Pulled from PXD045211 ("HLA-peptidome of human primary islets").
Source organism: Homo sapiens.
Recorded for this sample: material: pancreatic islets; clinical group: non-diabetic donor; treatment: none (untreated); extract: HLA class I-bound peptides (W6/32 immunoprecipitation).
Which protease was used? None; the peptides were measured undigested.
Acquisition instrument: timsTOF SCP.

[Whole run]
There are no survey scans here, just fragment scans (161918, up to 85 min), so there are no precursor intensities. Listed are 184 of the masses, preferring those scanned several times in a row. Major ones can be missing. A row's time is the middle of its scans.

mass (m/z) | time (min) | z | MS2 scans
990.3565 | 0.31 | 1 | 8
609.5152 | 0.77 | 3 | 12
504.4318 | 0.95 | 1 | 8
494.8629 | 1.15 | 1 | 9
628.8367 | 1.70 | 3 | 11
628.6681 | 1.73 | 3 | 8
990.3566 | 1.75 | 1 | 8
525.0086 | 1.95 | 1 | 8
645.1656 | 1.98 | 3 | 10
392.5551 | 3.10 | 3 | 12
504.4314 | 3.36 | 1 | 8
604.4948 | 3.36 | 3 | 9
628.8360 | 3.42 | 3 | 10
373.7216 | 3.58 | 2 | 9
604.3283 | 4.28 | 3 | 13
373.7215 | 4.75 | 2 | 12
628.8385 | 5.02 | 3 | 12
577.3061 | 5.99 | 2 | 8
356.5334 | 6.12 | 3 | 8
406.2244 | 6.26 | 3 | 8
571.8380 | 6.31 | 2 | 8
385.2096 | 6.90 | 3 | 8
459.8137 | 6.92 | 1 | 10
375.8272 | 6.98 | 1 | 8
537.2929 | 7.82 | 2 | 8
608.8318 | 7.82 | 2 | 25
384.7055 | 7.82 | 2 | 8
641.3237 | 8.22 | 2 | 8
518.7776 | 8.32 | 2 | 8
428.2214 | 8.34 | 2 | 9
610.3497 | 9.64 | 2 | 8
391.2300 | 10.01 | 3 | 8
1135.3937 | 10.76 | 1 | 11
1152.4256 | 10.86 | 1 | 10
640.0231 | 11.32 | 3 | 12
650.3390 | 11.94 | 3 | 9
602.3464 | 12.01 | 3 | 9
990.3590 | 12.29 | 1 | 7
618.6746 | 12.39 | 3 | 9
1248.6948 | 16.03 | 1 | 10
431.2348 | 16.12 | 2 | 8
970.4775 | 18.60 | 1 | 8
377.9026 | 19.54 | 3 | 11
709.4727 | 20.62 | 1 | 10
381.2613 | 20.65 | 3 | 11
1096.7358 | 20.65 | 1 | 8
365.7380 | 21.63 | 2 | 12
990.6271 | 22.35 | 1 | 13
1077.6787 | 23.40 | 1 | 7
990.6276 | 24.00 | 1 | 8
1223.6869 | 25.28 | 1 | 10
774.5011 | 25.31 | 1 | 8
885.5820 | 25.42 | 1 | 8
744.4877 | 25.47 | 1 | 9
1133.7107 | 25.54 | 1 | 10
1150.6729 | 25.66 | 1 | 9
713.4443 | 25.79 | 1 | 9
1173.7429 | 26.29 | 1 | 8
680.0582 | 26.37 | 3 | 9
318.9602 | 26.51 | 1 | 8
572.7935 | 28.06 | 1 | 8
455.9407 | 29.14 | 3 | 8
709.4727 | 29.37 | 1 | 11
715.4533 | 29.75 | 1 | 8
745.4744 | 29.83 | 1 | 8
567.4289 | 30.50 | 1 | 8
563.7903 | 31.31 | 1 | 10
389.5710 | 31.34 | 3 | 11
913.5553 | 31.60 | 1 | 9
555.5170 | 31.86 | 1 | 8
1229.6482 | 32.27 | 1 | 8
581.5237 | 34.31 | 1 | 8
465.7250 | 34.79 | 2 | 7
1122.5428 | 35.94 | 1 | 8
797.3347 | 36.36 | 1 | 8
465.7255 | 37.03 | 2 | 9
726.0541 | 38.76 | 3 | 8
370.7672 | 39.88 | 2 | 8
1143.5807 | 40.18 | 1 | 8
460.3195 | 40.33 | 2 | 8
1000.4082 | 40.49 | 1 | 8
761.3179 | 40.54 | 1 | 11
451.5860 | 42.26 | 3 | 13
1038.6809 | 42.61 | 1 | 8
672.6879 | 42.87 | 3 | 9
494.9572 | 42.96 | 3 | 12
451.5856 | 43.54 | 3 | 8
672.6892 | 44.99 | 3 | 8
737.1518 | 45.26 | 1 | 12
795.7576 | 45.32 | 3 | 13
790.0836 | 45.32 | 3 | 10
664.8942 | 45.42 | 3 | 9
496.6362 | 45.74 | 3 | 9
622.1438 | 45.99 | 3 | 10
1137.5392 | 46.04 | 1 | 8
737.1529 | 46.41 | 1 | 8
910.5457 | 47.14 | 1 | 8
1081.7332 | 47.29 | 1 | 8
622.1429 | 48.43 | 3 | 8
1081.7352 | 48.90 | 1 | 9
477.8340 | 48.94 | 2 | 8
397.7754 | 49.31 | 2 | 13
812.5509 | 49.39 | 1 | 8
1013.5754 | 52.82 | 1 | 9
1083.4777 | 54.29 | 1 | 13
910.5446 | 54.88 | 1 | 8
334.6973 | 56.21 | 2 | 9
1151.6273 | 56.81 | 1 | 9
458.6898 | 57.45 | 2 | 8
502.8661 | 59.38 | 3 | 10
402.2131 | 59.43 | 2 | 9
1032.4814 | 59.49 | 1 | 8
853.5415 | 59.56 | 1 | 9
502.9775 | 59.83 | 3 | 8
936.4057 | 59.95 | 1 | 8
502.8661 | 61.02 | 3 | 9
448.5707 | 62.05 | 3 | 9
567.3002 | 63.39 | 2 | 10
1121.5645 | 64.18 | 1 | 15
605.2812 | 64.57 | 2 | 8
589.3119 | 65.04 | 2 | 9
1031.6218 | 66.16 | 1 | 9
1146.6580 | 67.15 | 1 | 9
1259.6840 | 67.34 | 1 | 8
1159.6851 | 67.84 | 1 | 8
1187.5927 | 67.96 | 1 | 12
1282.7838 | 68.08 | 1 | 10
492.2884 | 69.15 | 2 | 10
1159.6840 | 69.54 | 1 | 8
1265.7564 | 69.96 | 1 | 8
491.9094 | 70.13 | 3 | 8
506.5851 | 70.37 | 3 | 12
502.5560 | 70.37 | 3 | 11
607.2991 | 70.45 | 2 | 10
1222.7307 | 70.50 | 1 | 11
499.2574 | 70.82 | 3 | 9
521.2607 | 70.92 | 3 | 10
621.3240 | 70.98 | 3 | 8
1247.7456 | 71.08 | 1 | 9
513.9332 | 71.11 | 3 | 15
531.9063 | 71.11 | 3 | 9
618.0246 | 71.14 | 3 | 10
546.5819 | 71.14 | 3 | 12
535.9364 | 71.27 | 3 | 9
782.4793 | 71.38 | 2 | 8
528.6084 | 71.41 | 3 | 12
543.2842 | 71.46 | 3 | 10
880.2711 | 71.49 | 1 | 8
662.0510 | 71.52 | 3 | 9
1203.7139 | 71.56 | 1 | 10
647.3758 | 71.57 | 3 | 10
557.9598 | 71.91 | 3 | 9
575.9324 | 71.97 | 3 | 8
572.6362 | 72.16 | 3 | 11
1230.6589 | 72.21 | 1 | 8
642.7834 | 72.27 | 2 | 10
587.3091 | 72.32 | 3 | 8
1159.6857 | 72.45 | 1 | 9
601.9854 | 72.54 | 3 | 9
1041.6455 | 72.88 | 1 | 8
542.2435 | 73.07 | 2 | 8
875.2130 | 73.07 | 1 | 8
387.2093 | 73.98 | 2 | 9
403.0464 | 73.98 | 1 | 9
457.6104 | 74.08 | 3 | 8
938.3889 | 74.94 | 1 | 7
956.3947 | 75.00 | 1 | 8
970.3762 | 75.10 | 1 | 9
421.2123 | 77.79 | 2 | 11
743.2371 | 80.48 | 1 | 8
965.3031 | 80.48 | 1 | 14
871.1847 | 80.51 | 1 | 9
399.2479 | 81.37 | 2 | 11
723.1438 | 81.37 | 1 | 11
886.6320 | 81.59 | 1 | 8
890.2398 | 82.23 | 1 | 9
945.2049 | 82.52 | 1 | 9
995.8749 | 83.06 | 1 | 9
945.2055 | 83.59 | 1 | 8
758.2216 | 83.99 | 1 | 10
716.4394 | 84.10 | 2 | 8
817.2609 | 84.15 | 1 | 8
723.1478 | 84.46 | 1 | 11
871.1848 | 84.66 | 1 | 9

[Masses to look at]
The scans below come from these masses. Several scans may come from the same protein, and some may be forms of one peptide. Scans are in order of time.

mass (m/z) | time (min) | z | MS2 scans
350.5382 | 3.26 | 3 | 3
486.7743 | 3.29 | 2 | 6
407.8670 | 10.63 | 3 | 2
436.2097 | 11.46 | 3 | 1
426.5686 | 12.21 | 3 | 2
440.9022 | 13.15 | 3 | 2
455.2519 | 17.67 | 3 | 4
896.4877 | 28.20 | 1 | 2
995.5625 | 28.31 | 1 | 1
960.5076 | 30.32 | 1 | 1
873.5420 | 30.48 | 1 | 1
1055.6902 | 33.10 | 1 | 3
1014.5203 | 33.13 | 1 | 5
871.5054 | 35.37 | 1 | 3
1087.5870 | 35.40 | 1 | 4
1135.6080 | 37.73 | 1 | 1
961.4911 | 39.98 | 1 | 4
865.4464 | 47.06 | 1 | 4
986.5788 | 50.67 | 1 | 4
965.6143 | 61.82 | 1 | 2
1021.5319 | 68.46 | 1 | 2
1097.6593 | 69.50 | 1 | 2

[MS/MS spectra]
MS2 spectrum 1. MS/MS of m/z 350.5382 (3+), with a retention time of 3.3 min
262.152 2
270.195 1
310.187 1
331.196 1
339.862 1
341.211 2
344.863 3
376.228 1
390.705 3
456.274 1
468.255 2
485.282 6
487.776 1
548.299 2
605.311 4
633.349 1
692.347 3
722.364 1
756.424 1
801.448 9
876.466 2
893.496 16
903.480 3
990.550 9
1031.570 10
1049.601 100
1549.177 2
Fragment matches: 262.152 [y2+ +SR]; 390.705 [y7++]; 893.496 [y8+ +L]; 270.195 [b2+ +RL]; 485.282 [b5+ +ASG]; 548.299 [y4-NH3+]; 605.311 [y5-NH3+]; 692.347 [y6-NH3+]; 876.466 [y8-NH3+]; 468.255 [b5-NH3+]; 344.863 [parent-NH3+++]; 1049.601 [parent+]
Candidates:
* RLASGFRSR: probable
From: Protein Smaug homolog 2 (SAMD4B, Q5PRF9)

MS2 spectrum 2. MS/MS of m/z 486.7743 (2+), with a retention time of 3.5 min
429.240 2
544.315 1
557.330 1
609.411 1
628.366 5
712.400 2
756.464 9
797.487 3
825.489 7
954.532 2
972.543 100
Fragment matches: 429.240 [y4+]; 557.330 [y5+ +K]; 628.366 [y6+ +A]; 756.464 [y7+ +K]; 544.315 [b5+]; 712.400 [b7+ +PA]; 825.489 [b8+ +L]; 797.487 [a8+]; 972.543 [parent+]
Candidates:
* SEKAKPALE: secure
From: Apolipoprotein A-I (APOA1, P02647)

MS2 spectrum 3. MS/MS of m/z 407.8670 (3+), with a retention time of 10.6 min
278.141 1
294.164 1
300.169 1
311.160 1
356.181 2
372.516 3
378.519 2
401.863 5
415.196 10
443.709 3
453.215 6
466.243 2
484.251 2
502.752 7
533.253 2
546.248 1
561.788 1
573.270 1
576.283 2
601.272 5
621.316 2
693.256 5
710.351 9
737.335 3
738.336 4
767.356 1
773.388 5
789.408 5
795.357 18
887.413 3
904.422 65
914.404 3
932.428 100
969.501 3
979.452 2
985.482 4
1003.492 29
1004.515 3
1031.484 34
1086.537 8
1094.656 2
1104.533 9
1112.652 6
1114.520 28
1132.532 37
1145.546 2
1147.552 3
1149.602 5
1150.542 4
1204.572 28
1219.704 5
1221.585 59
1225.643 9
Fragment matches: 484.251 [y5+]; 621.316 [y6+ +H]; 311.160 [y6++]; 415.196 [b3+ +REE]; 601.272 [b4+ +W]; 738.336 [b5+ +H]; 795.357 [b6+ +G]; 1031.484 [b8+ +HV]; 1132.532 [b9+ +T]; 466.243 [y5-H2O+]; 914.404 [b7-H2O+]; 1114.520 [b9-H2O+]; 767.356 [a6+]; 1003.492 [a8+]; 1104.533 [a9+]; 401.863 [parent-H2O+++]; 1221.585 [parent+]
Candidates:
* REEWHGHVTA: secure
From: N-alpha-acetyltransferase 20 (NAA20, P61599)

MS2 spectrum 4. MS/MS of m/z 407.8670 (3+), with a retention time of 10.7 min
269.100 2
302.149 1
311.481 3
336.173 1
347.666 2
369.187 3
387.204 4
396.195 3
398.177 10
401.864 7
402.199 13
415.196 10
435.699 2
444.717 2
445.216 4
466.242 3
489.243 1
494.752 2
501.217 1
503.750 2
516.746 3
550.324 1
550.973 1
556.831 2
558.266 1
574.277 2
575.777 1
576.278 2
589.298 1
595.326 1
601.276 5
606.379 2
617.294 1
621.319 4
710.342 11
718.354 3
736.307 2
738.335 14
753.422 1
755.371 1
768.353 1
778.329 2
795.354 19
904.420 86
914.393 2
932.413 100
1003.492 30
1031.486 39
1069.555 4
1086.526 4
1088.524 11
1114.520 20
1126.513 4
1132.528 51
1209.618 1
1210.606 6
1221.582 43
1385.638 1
Same precursor as scan 3 and at about the same time. Recurring here: scan 3's b3+, b4+, b5+, b6+, b8+, b9+ and y6+.
Fragment matches: 621.319 [y6+]; 415.196 [b3+ +REE]; 601.276 [b4+ +W]; 738.335 [b5+ +H]; 795.354 [b6+ +G]; 398.177 [b6++]; 932.413 [b7+ +H]; 1031.486 [b8+ +V]; 1132.528 [b9+ +T]; 466.242 [y5-H2O+]; 302.149 [y6-H2O++]; 778.329 [b6-NH3+]; 914.393 [b7-H2O+]; 1114.520 [b9-H2O+]; 558.266 [b9-NH3++]; 387.204 [a3+]; 710.342 [a5+]; 904.420 [a7+]; 1003.492 [a8+]; 401.864 [parent-H2O+++]; 402.199 [parent-NH3+++]; 1221.582 [parent+]
Candidates:
* REEWHGHVTA: secure
From: N-alpha-acetyltransferase 20 (NAA20, P61599)

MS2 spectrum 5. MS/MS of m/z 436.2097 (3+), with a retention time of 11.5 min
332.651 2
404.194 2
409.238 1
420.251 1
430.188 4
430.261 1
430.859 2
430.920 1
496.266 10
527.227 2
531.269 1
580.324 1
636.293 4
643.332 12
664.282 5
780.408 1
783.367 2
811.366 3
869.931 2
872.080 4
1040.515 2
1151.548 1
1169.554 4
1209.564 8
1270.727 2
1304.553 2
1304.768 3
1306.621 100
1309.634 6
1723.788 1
Fragment matches: 409.238 [y3+ +HRP]; 496.266 [y4+ +S]; 643.332 [y5+ +F]; 780.408 [y6+ +H]; 1040.515 [y8+ +YP]; 1169.554 [y9+ +E]; 430.188 [b3+ +HEY]; 527.227 [b4+ +P]; 664.282 [b5+ +H]; 332.651 [b5++]; 811.366 [b6+ +F]; 1151.548 [y9-H2O+]; 636.293 [a5+]; 783.367 [a6+]; 1306.621 [parent+]
Candidates:
* HEYPHFSHRP: secure
From: 2'-5'-oligoadenylate synthase 1 (OAS1, P00973)

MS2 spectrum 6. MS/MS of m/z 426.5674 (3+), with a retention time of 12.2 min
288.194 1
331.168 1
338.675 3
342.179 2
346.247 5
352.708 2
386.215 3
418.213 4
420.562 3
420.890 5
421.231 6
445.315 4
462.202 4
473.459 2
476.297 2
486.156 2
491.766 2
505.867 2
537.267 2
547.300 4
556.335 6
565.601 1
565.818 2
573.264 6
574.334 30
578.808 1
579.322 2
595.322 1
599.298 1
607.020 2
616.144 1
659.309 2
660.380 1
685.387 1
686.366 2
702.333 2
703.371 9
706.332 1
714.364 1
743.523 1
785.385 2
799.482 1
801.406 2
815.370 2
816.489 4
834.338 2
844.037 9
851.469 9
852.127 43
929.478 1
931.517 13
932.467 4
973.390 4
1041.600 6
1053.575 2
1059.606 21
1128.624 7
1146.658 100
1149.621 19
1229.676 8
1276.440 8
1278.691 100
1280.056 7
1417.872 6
Fragment matches: 346.247 [y3+ +KAK]; 445.315 [y4+ +V]; 816.489 [y7+ +LEE]; 931.517 [y8+ +D]; 1059.606 [y9+ +K]; 1146.658 [y10+ +S]; 462.202 [b4+]; 932.467 [b8+]; 556.335 [y5-H2O+]; 685.387 [y6-H2O+]; 686.366 [y6-NH3+]; 1041.600 [y9-H2O+]; 1128.624 [y10-H2O+]; 815.370 [b7-H2O+]; 420.562 [parent-H2O+++]; 420.890 [parent-NH3+++]; 331.168 [internal SKD]; 421.231 [parent-NH3+++ isotope]
Candidates:
* MSKDLEEVKAK: secure
From: Apolipoprotein A-I (APOA1, P02647)

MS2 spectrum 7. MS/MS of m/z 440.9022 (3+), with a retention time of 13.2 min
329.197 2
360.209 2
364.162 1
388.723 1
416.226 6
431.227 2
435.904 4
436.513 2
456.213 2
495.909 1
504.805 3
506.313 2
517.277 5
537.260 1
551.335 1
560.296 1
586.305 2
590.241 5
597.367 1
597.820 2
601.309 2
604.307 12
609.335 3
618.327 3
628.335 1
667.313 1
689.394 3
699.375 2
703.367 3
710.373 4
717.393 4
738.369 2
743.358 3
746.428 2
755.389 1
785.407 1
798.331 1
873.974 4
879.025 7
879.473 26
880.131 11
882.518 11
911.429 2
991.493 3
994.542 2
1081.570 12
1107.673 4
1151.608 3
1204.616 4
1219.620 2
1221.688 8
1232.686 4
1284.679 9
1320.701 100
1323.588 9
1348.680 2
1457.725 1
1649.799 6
Fragment matches: 329.197 [y3+ +GPR]; 416.226 [y4+ +S]; 517.277 [y5+ +T]; 604.307 [y6+ +S]; 703.367 [y7+ +V]; 994.542 [y9+ +YK]; 1081.570 [y10+ +S]; 618.327 [b5+]; 717.393 [b6+ +V]; 586.305 [y6-H2O+]; 601.309 [b5-NH3+]; 699.375 [b6-H2O+]; 689.394 [a6+]; 1320.701 [parent+]
Candidates:
* [-17.0265]-QKSYKVSTSGPR: secure
From: Keratin, type II cytoskeletal 8 (KRT8, P05787) (or a close relative)

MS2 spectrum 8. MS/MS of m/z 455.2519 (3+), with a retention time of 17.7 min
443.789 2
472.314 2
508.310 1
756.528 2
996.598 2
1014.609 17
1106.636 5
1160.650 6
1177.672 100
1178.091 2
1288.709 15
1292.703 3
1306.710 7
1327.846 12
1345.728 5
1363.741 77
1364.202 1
Fragment matches: 472.314 [y4+]; 756.528 [y6+ +RK]; 1014.609 [y8+ +EE]; 1177.672 [y9+ +Y]; 1306.710 [y10+ +E]; 996.598 [y8-H2O+]; 1160.650 [y9-NH3+]; 1288.709 [y10-H2O+]; 1363.741 [parent+]
Candidates:
* GEYEERKLIRA: secure
From: Smoothelin (SMTN, P53814)

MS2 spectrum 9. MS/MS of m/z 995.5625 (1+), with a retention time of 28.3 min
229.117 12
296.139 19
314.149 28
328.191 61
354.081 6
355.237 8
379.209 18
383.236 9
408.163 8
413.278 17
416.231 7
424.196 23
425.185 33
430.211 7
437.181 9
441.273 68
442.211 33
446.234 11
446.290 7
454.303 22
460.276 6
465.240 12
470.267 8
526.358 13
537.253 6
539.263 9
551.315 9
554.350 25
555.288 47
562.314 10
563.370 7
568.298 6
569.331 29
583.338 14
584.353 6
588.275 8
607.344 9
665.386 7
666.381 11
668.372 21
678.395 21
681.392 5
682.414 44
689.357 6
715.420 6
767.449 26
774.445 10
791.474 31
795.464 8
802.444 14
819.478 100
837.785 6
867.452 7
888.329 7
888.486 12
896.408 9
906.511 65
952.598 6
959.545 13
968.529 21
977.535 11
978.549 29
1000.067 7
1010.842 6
Fragment matches: 314.149 [y3+ +HSA]; 442.211 [y4+ +Q]; 555.288 [y5+ +L]; 668.372 [y6+ +I]; 767.449 [y7+ +V]; 229.117 [b2+ +VE]; 328.191 [b3+ +V]; 441.273 [b4+ +I]; 554.350 [b5+ +L]; 682.414 [b6+ +Q]; 819.478 [b7+ +H]; 906.511 [b8+ +S]; 296.139 [y3-H2O+]; 424.196 [y4-H2O+]; 425.185 [y4-NH3+]; 665.386 [b6-NH3+]; 802.444 [b7-NH3+]; 888.486 [b8-H2O+]; 413.278 [a4+]; 526.358 [a5+]; 791.474 [a7+]; 977.535 [parent-H2O+]; 978.549 [parent-NH3+]; 355.237 [internal ILQ]; 379.209 [internal LQH]; 454.303 [internal VILQ]
Candidates:
* VEVILQHSA: secure
From: Laminin subunit beta-1 (LAMB1, P07942)

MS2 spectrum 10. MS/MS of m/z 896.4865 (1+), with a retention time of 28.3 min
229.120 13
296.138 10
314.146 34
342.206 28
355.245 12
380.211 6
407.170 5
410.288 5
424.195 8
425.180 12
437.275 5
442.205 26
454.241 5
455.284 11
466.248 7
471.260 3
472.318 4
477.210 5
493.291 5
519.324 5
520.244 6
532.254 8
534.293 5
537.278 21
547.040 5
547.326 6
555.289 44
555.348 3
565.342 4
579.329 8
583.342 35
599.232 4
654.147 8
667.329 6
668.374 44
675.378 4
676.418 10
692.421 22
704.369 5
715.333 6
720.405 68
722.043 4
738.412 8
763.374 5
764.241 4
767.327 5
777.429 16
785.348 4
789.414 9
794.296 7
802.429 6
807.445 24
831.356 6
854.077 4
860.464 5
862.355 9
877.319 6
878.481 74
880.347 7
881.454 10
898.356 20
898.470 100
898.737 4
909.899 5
Against scan 9, this peptide measures about 99.08 Da lighter. Recurring here: scan 9's y3+, y4+, y5+ and y6+. Moved by the same mass: that scan's b3+ to 229.120 (b2+ here), b4+ to 342.206 (b3+ here), b5+ to 455.284 (b4+ here), b6+ to 583.342 (b5+ here), b7+ to 720.405 (b6+ here).
Fragment matches: 314.146 [y3+ +HSA]; 442.205 [y4+ +Q]; 555.289 [y5+ +L]; 668.374 [y6+ +I]; 229.120 [b2+ +EV]; 342.206 [b3+ +I]; 455.284 [b4+ +L]; 583.342 [b5+ +Q]; 720.405 [b6+ +H]; 807.445 [b7+ +S]; 296.138 [y3-H2O+]; 424.195 [y4-H2O+]; 425.180 [y4-NH3+]; 537.278 [y5-H2O+]; 437.275 [b4-H2O+]; 565.342 [b5-H2O+]; 789.414 [b7-H2O+]; 555.348 [a5+]; 878.481 [parent-H2O+]; 466.248 [internal LQHS]
Candidates:
* EVILQHSA: secure
From: Laminin subunit beta-1 (LAMB1, P07942)

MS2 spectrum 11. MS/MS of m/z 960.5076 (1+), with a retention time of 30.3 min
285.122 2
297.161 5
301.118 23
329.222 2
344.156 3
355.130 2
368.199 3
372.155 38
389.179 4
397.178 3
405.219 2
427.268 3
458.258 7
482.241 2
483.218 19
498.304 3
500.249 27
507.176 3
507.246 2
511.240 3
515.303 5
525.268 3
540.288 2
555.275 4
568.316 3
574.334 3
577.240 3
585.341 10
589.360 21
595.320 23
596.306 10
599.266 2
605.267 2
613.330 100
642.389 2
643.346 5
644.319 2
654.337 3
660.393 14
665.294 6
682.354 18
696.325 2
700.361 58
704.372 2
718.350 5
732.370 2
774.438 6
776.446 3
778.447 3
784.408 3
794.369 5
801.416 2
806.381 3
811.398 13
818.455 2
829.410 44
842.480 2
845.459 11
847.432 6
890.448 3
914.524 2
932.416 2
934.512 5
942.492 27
Fragment matches: 589.360 [y5+]; 660.393 [y6+ +A]; 774.438 [y7+ +N]; 845.459 [y8+ +A]; 301.118 [b3+ +DAN]; 372.155 [b4+ +A]; 500.249 [b5+ +K]; 613.330 [b6+ +L]; 700.361 [b7+ +S]; 829.410 [b8+ +E]; 642.389 [y6-H2O+]; 355.130 [b4-NH3+]; 482.241 [b5-H2O+]; 483.218 [b5-NH3+]; 595.320 [b6-H2O+]; 596.306 [b6-NH3+]; 682.354 [b7-H2O+]; 811.398 [b8-H2O+]; 344.156 [a4+]; 585.341 [a6+]; 801.416 [a8+]; 942.492 [parent-H2O+]; 329.222 [internal KLS]; 427.268 [internal NAKL]; 458.258 [internal KLSE]
Candidates:
* DANAKLSEL: secure
From: Keratin, type II cytoskeletal 8 (KRT8, P05787) (or a close relative)

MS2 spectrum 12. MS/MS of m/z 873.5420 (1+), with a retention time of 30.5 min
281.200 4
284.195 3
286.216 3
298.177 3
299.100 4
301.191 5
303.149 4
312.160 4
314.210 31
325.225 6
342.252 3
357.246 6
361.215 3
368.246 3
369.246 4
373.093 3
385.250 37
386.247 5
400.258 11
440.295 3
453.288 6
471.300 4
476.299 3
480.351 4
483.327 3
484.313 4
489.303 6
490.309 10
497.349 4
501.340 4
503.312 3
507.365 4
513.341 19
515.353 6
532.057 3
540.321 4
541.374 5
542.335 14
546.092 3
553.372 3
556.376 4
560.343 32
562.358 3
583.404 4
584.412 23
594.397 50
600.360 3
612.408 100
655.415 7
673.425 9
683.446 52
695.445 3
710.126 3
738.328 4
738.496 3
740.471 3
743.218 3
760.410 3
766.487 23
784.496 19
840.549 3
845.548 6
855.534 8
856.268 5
Fragment matches: 361.215 [y4+]; 489.303 [y5+ +K]; 560.343 [y6+ +A]; 673.425 [y7+ +I]; 314.210 [b3+ +SLI]; 385.250 [b4+ +A]; 513.341 [b5+ +K]; 612.408 [b6+ +V]; 683.446 [b7+ +A]; 784.496 [b8+ +T]; 471.300 [y5-H2O+]; 542.335 [y6-H2O+]; 655.415 [y7-H2O+]; 594.397 [b6-H2O+]; 766.487 [b8-H2O+]; 286.216 [a3+]; 357.246 [a4+]; 584.412 [a6+]; 855.534 [parent-H2O+]; 400.258 [internal KVAT]; 386.247 [b4+ isotope]
Candidates:
* SLIAKVATA: secure
From: T-complex protein 1 subunit zeta (CCT6A, P40227) (or a close relative)

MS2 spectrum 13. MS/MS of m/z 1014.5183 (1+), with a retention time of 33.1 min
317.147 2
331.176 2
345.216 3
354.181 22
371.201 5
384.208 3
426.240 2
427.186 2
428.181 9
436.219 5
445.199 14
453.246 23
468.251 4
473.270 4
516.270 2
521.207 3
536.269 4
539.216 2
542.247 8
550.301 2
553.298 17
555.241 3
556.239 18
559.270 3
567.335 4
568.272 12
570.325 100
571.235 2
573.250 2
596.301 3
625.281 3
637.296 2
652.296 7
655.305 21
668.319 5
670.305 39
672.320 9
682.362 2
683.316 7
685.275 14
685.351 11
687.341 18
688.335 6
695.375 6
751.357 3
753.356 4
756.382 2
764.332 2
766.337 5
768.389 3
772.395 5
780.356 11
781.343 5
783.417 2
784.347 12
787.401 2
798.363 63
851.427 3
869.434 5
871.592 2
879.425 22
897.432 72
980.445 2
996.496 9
Fragment matches: 345.216 [y3+ +QVV]; 473.270 [y4+ +Q]; 570.325 [y5+ +P]; 685.351 [y6+ +D]; 445.199 [b4+]; 542.247 [b5+ +P]; 670.305 [b6+ +Q]; 798.363 [b7+ +Q]; 897.432 [b8+ +V]; 553.298 [y5-NH3+]; 668.319 [y6-NH3+]; 427.186 [b4-H2O+]; 652.296 [b6-H2O+]; 780.356 [b7-H2O+]; 781.343 [b7-NH3+]; 879.425 [b8-H2O+]; 869.434 [a8+]; 996.496 [parent-H2O+]; 354.181 [internal PQQ]; 428.181 [internal SDPQ]; 453.246 [internal PQQV]
Candidates:
* LESDPQQVV: secure
From: Coatomer subunit zeta-1 (COPZ1, P61923)

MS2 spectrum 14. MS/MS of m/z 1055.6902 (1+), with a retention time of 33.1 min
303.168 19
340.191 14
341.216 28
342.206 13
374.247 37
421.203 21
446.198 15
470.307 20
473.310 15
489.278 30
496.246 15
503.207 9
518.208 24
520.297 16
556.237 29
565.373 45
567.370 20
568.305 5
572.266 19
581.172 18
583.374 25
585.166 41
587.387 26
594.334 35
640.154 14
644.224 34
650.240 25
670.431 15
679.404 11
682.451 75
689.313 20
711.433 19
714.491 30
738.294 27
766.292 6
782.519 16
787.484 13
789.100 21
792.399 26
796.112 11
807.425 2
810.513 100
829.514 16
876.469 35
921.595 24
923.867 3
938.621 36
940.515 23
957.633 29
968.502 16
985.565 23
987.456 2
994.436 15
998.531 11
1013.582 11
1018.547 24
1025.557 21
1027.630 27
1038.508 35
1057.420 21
Fragment matches: 374.247 [y3+ +QKV]; 473.310 [y4+ +V]; 714.491 [y6+ +KI]; 829.514 [y7+ +D]; 342.206 [b3+ +ILD]; 470.307 [b4+ +K]; 583.374 [b5+ +I]; 682.451 [b6+ +V]; 810.513 [b7+ +Q]; 938.621 [b8+ +K]; 565.373 [b5-H2O+]; 921.595 [b8-NH3+]; 782.519 [a7+]; 341.216 [internal IVQ]
Candidates:
* ILDKIVQKV: secure
From: F-box only protein 25 (FBXO25, Q8TCJ0)

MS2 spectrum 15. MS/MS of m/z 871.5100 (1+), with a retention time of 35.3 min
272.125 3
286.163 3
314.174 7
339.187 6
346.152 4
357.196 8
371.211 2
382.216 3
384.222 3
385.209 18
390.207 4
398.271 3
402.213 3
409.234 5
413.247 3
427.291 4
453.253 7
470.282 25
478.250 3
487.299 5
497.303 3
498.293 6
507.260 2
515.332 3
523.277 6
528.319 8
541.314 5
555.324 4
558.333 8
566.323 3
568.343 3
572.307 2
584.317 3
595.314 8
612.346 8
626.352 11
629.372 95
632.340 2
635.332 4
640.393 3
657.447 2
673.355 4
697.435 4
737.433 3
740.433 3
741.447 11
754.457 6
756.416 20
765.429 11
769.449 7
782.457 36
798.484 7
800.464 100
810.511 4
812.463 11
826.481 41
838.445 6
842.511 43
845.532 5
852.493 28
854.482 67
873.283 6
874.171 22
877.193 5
Fragment matches: 487.299 [y4+]; 558.333 [y5+ +A]; 629.372 [y6+ +A]; 314.174 [b3+ +LEA]; 385.209 [b4+ +A]; 498.293 [b5+ +L]; 626.352 [b6+ +Q]; 782.457 [b7+ +R]; 541.314 [y5-NH3+]; 612.346 [y6-NH3+]; 765.429 [b7-NH3+]; 754.457 [a7+]; 854.482 [parent-NH3+]; 272.125 [internal EAA]; 384.222 [internal AALQ]
Candidates:
* LEAALQRA: secure
From: Keratin, type II cytoskeletal 8 (KRT8, P05787) (or a close relative)

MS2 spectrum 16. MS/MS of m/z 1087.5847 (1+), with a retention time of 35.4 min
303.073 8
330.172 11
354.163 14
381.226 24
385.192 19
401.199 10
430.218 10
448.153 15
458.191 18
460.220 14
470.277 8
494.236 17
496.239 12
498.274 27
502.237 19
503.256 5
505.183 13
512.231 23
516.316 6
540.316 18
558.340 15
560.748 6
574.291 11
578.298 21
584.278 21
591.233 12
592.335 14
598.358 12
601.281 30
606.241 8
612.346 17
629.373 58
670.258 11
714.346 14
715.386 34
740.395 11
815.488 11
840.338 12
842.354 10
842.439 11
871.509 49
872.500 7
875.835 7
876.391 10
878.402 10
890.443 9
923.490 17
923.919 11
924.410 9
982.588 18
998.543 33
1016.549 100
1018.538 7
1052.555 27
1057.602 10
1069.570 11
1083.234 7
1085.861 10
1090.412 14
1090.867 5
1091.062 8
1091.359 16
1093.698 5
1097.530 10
Against scan 15, this peptide measures about 216.07 Da heavier. Recurring here: scan 15's y5+ and y6+. Moved by the same mass: that scan's b4+ to 601.281 (b6+ here), b6+ to 842.439 (b8+ here), b7+ to 998.543 (b9+ here).
Fragment matches: 558.340 [y5+]; 629.373 [y6+ +A]; 871.509 [y8+ +LE]; 330.172 [b3+ +SEL]; 601.281 [b6+ +EAA]; 714.346 [b7+ +L]; 842.439 [b8+ +Q]; 998.543 [b9+ +R]; 612.346 [y6-NH3+]; 740.395 [y7-H2O+]; 512.231 [b5-H2O+]; 1069.570 [parent-H2O+]; 872.500 [y8+ isotope]
Candidates:
* SELEAALQRA: secure
From: Keratin, type II cytoskeletal 8 (KRT8, P05787) (or a close relative)

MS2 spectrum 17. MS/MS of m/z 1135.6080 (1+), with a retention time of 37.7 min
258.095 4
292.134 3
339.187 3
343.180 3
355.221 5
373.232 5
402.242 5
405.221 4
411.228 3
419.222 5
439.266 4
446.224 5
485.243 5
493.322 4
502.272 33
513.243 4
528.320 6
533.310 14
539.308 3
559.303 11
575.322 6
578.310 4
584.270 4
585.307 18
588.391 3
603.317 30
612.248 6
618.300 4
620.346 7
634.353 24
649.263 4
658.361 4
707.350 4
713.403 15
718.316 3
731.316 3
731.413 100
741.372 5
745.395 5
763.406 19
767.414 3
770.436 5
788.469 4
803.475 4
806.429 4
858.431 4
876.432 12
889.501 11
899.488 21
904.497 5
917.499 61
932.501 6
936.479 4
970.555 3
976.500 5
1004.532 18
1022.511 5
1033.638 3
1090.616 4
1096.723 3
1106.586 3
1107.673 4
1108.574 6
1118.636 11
Fragment matches: 405.221 [y3+ +WSL]; 533.310 [y4+ +K]; 634.353 [y5+ +T]; 763.406 [y6+ +E]; 373.232 [b3+ +KML]; 502.272 [b4+ +E]; 603.317 [b5+ +T]; 731.413 [b6+ +K]; 917.499 [b7+ +W]; 1004.532 [b8+ +S]; 745.395 [y6-H2O+]; 485.243 [b4-NH3+]; 585.307 [b5-H2O+]; 713.403 [b6-H2O+]; 899.488 [b7-H2O+]; 575.322 [a5+]; 889.501 [a7+]
Candidates:
* KMLETKWSL: probable
From: Keratin, type II cytoskeletal 8 (KRT8, P05787) (or a close relative)

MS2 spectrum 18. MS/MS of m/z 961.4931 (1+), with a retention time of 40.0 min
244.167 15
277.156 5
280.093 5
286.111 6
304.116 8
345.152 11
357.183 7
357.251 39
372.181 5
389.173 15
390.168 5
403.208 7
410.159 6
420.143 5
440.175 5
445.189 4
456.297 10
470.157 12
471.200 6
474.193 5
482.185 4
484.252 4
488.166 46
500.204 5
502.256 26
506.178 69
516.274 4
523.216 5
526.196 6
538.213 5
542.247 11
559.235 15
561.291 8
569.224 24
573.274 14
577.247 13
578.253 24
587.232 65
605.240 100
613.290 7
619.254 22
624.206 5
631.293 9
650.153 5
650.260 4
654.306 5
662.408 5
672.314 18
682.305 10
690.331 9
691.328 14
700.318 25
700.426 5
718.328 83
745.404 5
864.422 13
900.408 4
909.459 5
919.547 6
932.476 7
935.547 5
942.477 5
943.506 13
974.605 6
Fragment matches: 244.167 [y2+ +PK]; 357.251 [y3+ +L]; 745.404 [y7+]; 304.116 [b3+ +SES]; 506.178 [b5+ +SD]; 605.240 [b6+ +V]; 718.328 [b7+ +L]; 488.166 [b5-H2O+]; 587.232 [b6-H2O+]; 700.318 [b7-H2O+]; 577.247 [a6+]; 690.331 [a7+]; 389.173 [internal SSDV]
Candidates:
* SESSDVLPK: secure
From: Keratin, type II cytoskeletal 8 (KRT8, P05787) (or a close relative)

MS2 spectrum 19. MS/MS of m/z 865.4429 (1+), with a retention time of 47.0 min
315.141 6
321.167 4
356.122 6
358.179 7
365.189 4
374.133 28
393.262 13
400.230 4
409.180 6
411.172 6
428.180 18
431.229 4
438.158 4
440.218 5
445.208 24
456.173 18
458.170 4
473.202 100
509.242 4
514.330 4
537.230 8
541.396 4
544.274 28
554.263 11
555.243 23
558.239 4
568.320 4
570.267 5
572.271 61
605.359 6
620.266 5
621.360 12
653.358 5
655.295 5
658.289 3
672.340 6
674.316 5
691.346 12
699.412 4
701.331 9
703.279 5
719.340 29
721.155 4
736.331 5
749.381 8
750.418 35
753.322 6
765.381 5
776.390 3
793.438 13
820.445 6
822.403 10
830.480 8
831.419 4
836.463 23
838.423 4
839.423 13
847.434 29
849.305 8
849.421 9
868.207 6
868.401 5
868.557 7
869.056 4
Fragment matches: 750.418 [y7+]; 374.133 [b4+]; 473.202 [b5+ +V]; 572.271 [b6+ +V]; 719.340 [b7+ +F]; 356.122 [b4-H2O+]; 456.173 [b5-NH3+]; 554.263 [b6-H2O+]; 555.243 [b6-NH3+]; 701.331 [b7-H2O+]; 445.208 [a5+]; 544.274 [a6+]; 691.346 [a7+]; 847.434 [parent-H2O+]; 358.179 [internal GSNV]
Candidates:
* DGSNVVFK: secure
From: Prefoldin subunit 6 (PFDN6, O15212)

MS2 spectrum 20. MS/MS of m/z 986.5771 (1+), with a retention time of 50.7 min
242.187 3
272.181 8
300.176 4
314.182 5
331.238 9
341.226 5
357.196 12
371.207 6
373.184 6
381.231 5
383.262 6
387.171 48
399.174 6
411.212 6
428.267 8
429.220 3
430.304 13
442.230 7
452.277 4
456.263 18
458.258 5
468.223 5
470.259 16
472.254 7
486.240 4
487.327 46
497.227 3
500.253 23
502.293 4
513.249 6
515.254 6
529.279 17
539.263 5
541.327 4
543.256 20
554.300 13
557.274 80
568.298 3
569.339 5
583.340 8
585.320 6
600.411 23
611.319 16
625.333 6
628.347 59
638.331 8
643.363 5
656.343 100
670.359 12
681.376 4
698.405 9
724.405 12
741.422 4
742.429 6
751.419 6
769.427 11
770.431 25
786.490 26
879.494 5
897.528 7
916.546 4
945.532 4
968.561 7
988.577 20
Fragment matches: 331.238 [y3+ +LKA]; 430.304 [y4+ +V]; 487.327 [y5+ +G]; 600.411 [y6+ +L]; 786.490 [y7+ +W]; 387.171 [b3+ +AEW]; 500.253 [b4+ +L]; 557.274 [b5+ +G]; 656.343 [b6+ +V]; 769.427 [b7+ +L]; 897.528 [b8+ +K]; 539.263 [b5-H2O+]; 638.331 [b6-H2O+]; 751.419 [b7-H2O+]; 472.254 [a4+]; 529.279 [a5+]; 628.347 [a6+]; 968.561 [parent-H2O+]; 242.187 [internal LK]; 272.181 [internal WL-CO]; 300.176 [internal WL]; 357.196 [internal WLG]; 383.262 [internal LGVL]; 429.220 [internal EWL]; 456.263 [internal WLGV]; 486.240 [internal EWLG]
Candidates:
* AEWLGVLKA: secure
From: Mediator of RNA polymerase II transcription subunit 12 (MED12, Q93074)

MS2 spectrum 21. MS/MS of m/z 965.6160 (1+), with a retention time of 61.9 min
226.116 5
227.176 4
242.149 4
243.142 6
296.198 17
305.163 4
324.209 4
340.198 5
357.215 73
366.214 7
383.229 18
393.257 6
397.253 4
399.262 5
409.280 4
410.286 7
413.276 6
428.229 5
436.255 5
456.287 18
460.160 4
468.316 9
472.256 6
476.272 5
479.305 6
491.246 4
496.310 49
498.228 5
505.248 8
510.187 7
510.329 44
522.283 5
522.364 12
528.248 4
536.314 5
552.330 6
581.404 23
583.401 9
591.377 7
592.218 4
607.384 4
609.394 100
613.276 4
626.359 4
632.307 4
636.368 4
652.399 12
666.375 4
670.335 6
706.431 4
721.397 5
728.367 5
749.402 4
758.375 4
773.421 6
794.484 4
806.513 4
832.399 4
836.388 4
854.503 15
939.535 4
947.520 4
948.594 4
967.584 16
Fragment matches: 357.215 [y3+ +PQI]; 456.287 [y4+ +V]; 652.399 [y6+ +PV]; 227.176 [b2+ +LL]; 510.329 [b5+ +SPV]; 609.394 [b6+ +V]; 706.431 [b7+ +P]; 242.149 [y2-H2O+]; 393.257 [b4-H2O+]; 591.377 [b6-H2O+]; 581.404 [a6+]; 948.594 [parent-NH3+]; 226.116 [internal PQ]; 296.198 [internal PVV]; 383.229 [internal SPVV]
Candidates:
* LLSPVVPQI: secure
From: Nuclear pore complex protein Nup93 (NUP93, Q8N1F7)

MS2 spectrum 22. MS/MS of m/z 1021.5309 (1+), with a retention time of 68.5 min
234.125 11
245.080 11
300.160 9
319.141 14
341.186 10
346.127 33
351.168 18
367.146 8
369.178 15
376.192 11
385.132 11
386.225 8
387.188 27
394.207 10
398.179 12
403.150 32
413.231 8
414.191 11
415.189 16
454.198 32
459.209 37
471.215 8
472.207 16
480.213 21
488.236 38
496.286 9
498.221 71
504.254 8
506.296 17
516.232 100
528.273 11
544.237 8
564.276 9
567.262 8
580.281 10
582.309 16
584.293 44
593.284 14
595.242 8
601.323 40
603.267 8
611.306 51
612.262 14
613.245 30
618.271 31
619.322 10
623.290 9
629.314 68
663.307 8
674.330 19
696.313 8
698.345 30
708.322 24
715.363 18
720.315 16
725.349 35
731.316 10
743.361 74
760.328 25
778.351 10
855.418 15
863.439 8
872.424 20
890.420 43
Fragment matches: 506.296 [y4+]; 387.188 [b4+]; 516.232 [b5+ +E]; 629.314 [b6+ +I]; 743.361 [b7+ +N]; 890.420 [b8+ +F]; 369.178 [b4-H2O+]; 498.221 [b5-H2O+]; 611.306 [b6-H2O+]; 725.349 [b7-H2O+]; 872.424 [b8-H2O+]; 488.236 [a5+]; 601.323 [a6+]; 715.363 [a7+]; 346.127 [internal TDE]; 459.209 [internal LTDE]; 472.207 [internal DEIN]
Candidates:
* GLTDEINFL: secure
From: Keratin, type II cytoskeletal 8 (KRT8, P05787) (or a close relative)

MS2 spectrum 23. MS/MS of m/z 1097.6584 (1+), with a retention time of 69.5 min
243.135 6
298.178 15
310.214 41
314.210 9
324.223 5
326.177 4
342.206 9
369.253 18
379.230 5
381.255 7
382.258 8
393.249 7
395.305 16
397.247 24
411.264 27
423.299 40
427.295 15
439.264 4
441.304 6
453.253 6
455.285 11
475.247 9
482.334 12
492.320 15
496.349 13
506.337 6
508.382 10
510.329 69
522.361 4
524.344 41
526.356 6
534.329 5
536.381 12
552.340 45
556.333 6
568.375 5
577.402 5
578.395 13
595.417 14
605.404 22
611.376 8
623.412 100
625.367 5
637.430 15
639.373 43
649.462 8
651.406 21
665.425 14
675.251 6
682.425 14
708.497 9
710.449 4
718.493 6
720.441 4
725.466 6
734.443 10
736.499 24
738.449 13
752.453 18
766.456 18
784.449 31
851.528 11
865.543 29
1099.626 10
Fragment matches: 475.247 [y4+]; 784.449 [y7+ +PLV]; 314.210 [b3+ +LLS]; 411.264 [b4+ +P]; 524.344 [b5+ +L]; 623.412 [b6+ +V]; 736.499 [b7+ +L]; 865.543 [b8+ +E]; 766.456 [y7-H2O+]; 506.337 [b5-H2O+]; 605.404 [b6-H2O+]; 718.493 [b7-H2O+]; 496.349 [a5+]; 595.417 [a6+]; 708.497 [a7+]; 298.178 [internal LSP]; 310.214 [internal PLV]; 342.206 [internal VLE]; 397.247 [internal SPLV]; 423.299 [internal PLVL]; 455.285 [internal LVLE]; 552.340 [internal PLVLE]; 651.406 [internal PLVLEV]
Candidates:
* LLSPLVLEVD: secure
From: Keratin, type II cytoskeletal 8 (KRT8, P05787) (or a close relative)

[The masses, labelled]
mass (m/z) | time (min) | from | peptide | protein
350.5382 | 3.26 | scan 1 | RLASGFRSR | SAMD4B
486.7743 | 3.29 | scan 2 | SEKAKPALE | APOA1
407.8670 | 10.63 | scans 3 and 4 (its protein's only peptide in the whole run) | REEWHGHVTA | NAA20 (rests on one peptide)
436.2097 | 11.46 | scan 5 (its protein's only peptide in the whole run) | HEYPHFSHRP | OAS1 (rests on one peptide)
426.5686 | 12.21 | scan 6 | MSKDLEEVKAK | APOA1
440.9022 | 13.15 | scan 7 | [-17.0265]-QKSYKVSTSGPR | KRT8 (or a close relative)
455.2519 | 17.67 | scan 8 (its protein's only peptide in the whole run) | GEYEERKLIRA | SMTN (rests on one peptide)
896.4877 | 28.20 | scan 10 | EVILQHSA | LAMB1
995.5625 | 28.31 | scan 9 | VEVILQHSA | LAMB1
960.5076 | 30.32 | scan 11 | DANAKLSEL | KRT8 (or a close relative)
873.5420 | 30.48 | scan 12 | SLIAKVATA | CCT6A (or a close relative)
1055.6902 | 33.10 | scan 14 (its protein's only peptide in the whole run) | ILDKIVQKV | FBXO25 (rests on one peptide)
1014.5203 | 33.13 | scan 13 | LESDPQQVV | COPZ1
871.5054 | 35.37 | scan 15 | LEAALQRA | KRT8 (or a close relative)
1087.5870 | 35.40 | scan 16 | SELEAALQRA | KRT8 (or a close relative)
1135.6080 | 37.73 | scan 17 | KMLETKWSL | KRT8 (or a close relative)
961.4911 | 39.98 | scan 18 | SESSDVLPK | KRT8 (or a close relative)
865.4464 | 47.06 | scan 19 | DGSNVVFK | PFDN6
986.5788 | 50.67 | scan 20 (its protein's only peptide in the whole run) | AEWLGVLKA | MED12 (rests on one peptide)
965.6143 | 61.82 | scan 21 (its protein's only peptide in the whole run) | LLSPVVPQI | NUP93 (rests on one peptide)
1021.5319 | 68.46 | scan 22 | GLTDEINFL | KRT8 (or a close relative)
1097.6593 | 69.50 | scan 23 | LLSPLVLEVD | KRT8 (or a close relative)

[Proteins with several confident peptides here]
- Scans 2 and 6: 2 peptides of Apolipoprotein A-I (APOA1, P02647). These scans cover residues 110-120 and 228-236 of its 267 residues.
- Scans 7, 11, 15, 16, 17, 18, 22 and 23: 8 peptides of Keratin, type II cytoskeletal 8 (KRT8, P05787). These scans cover residues 7-18, 72-81, 117-125, 216-224, 348-363 and 475-483 of its 483 residues.
- Scans 9 and 10: 2 peptides of Laminin subunit beta-1 (LAMB1, P07942). These scans cover residues 1557-1565 of its 1786 residues.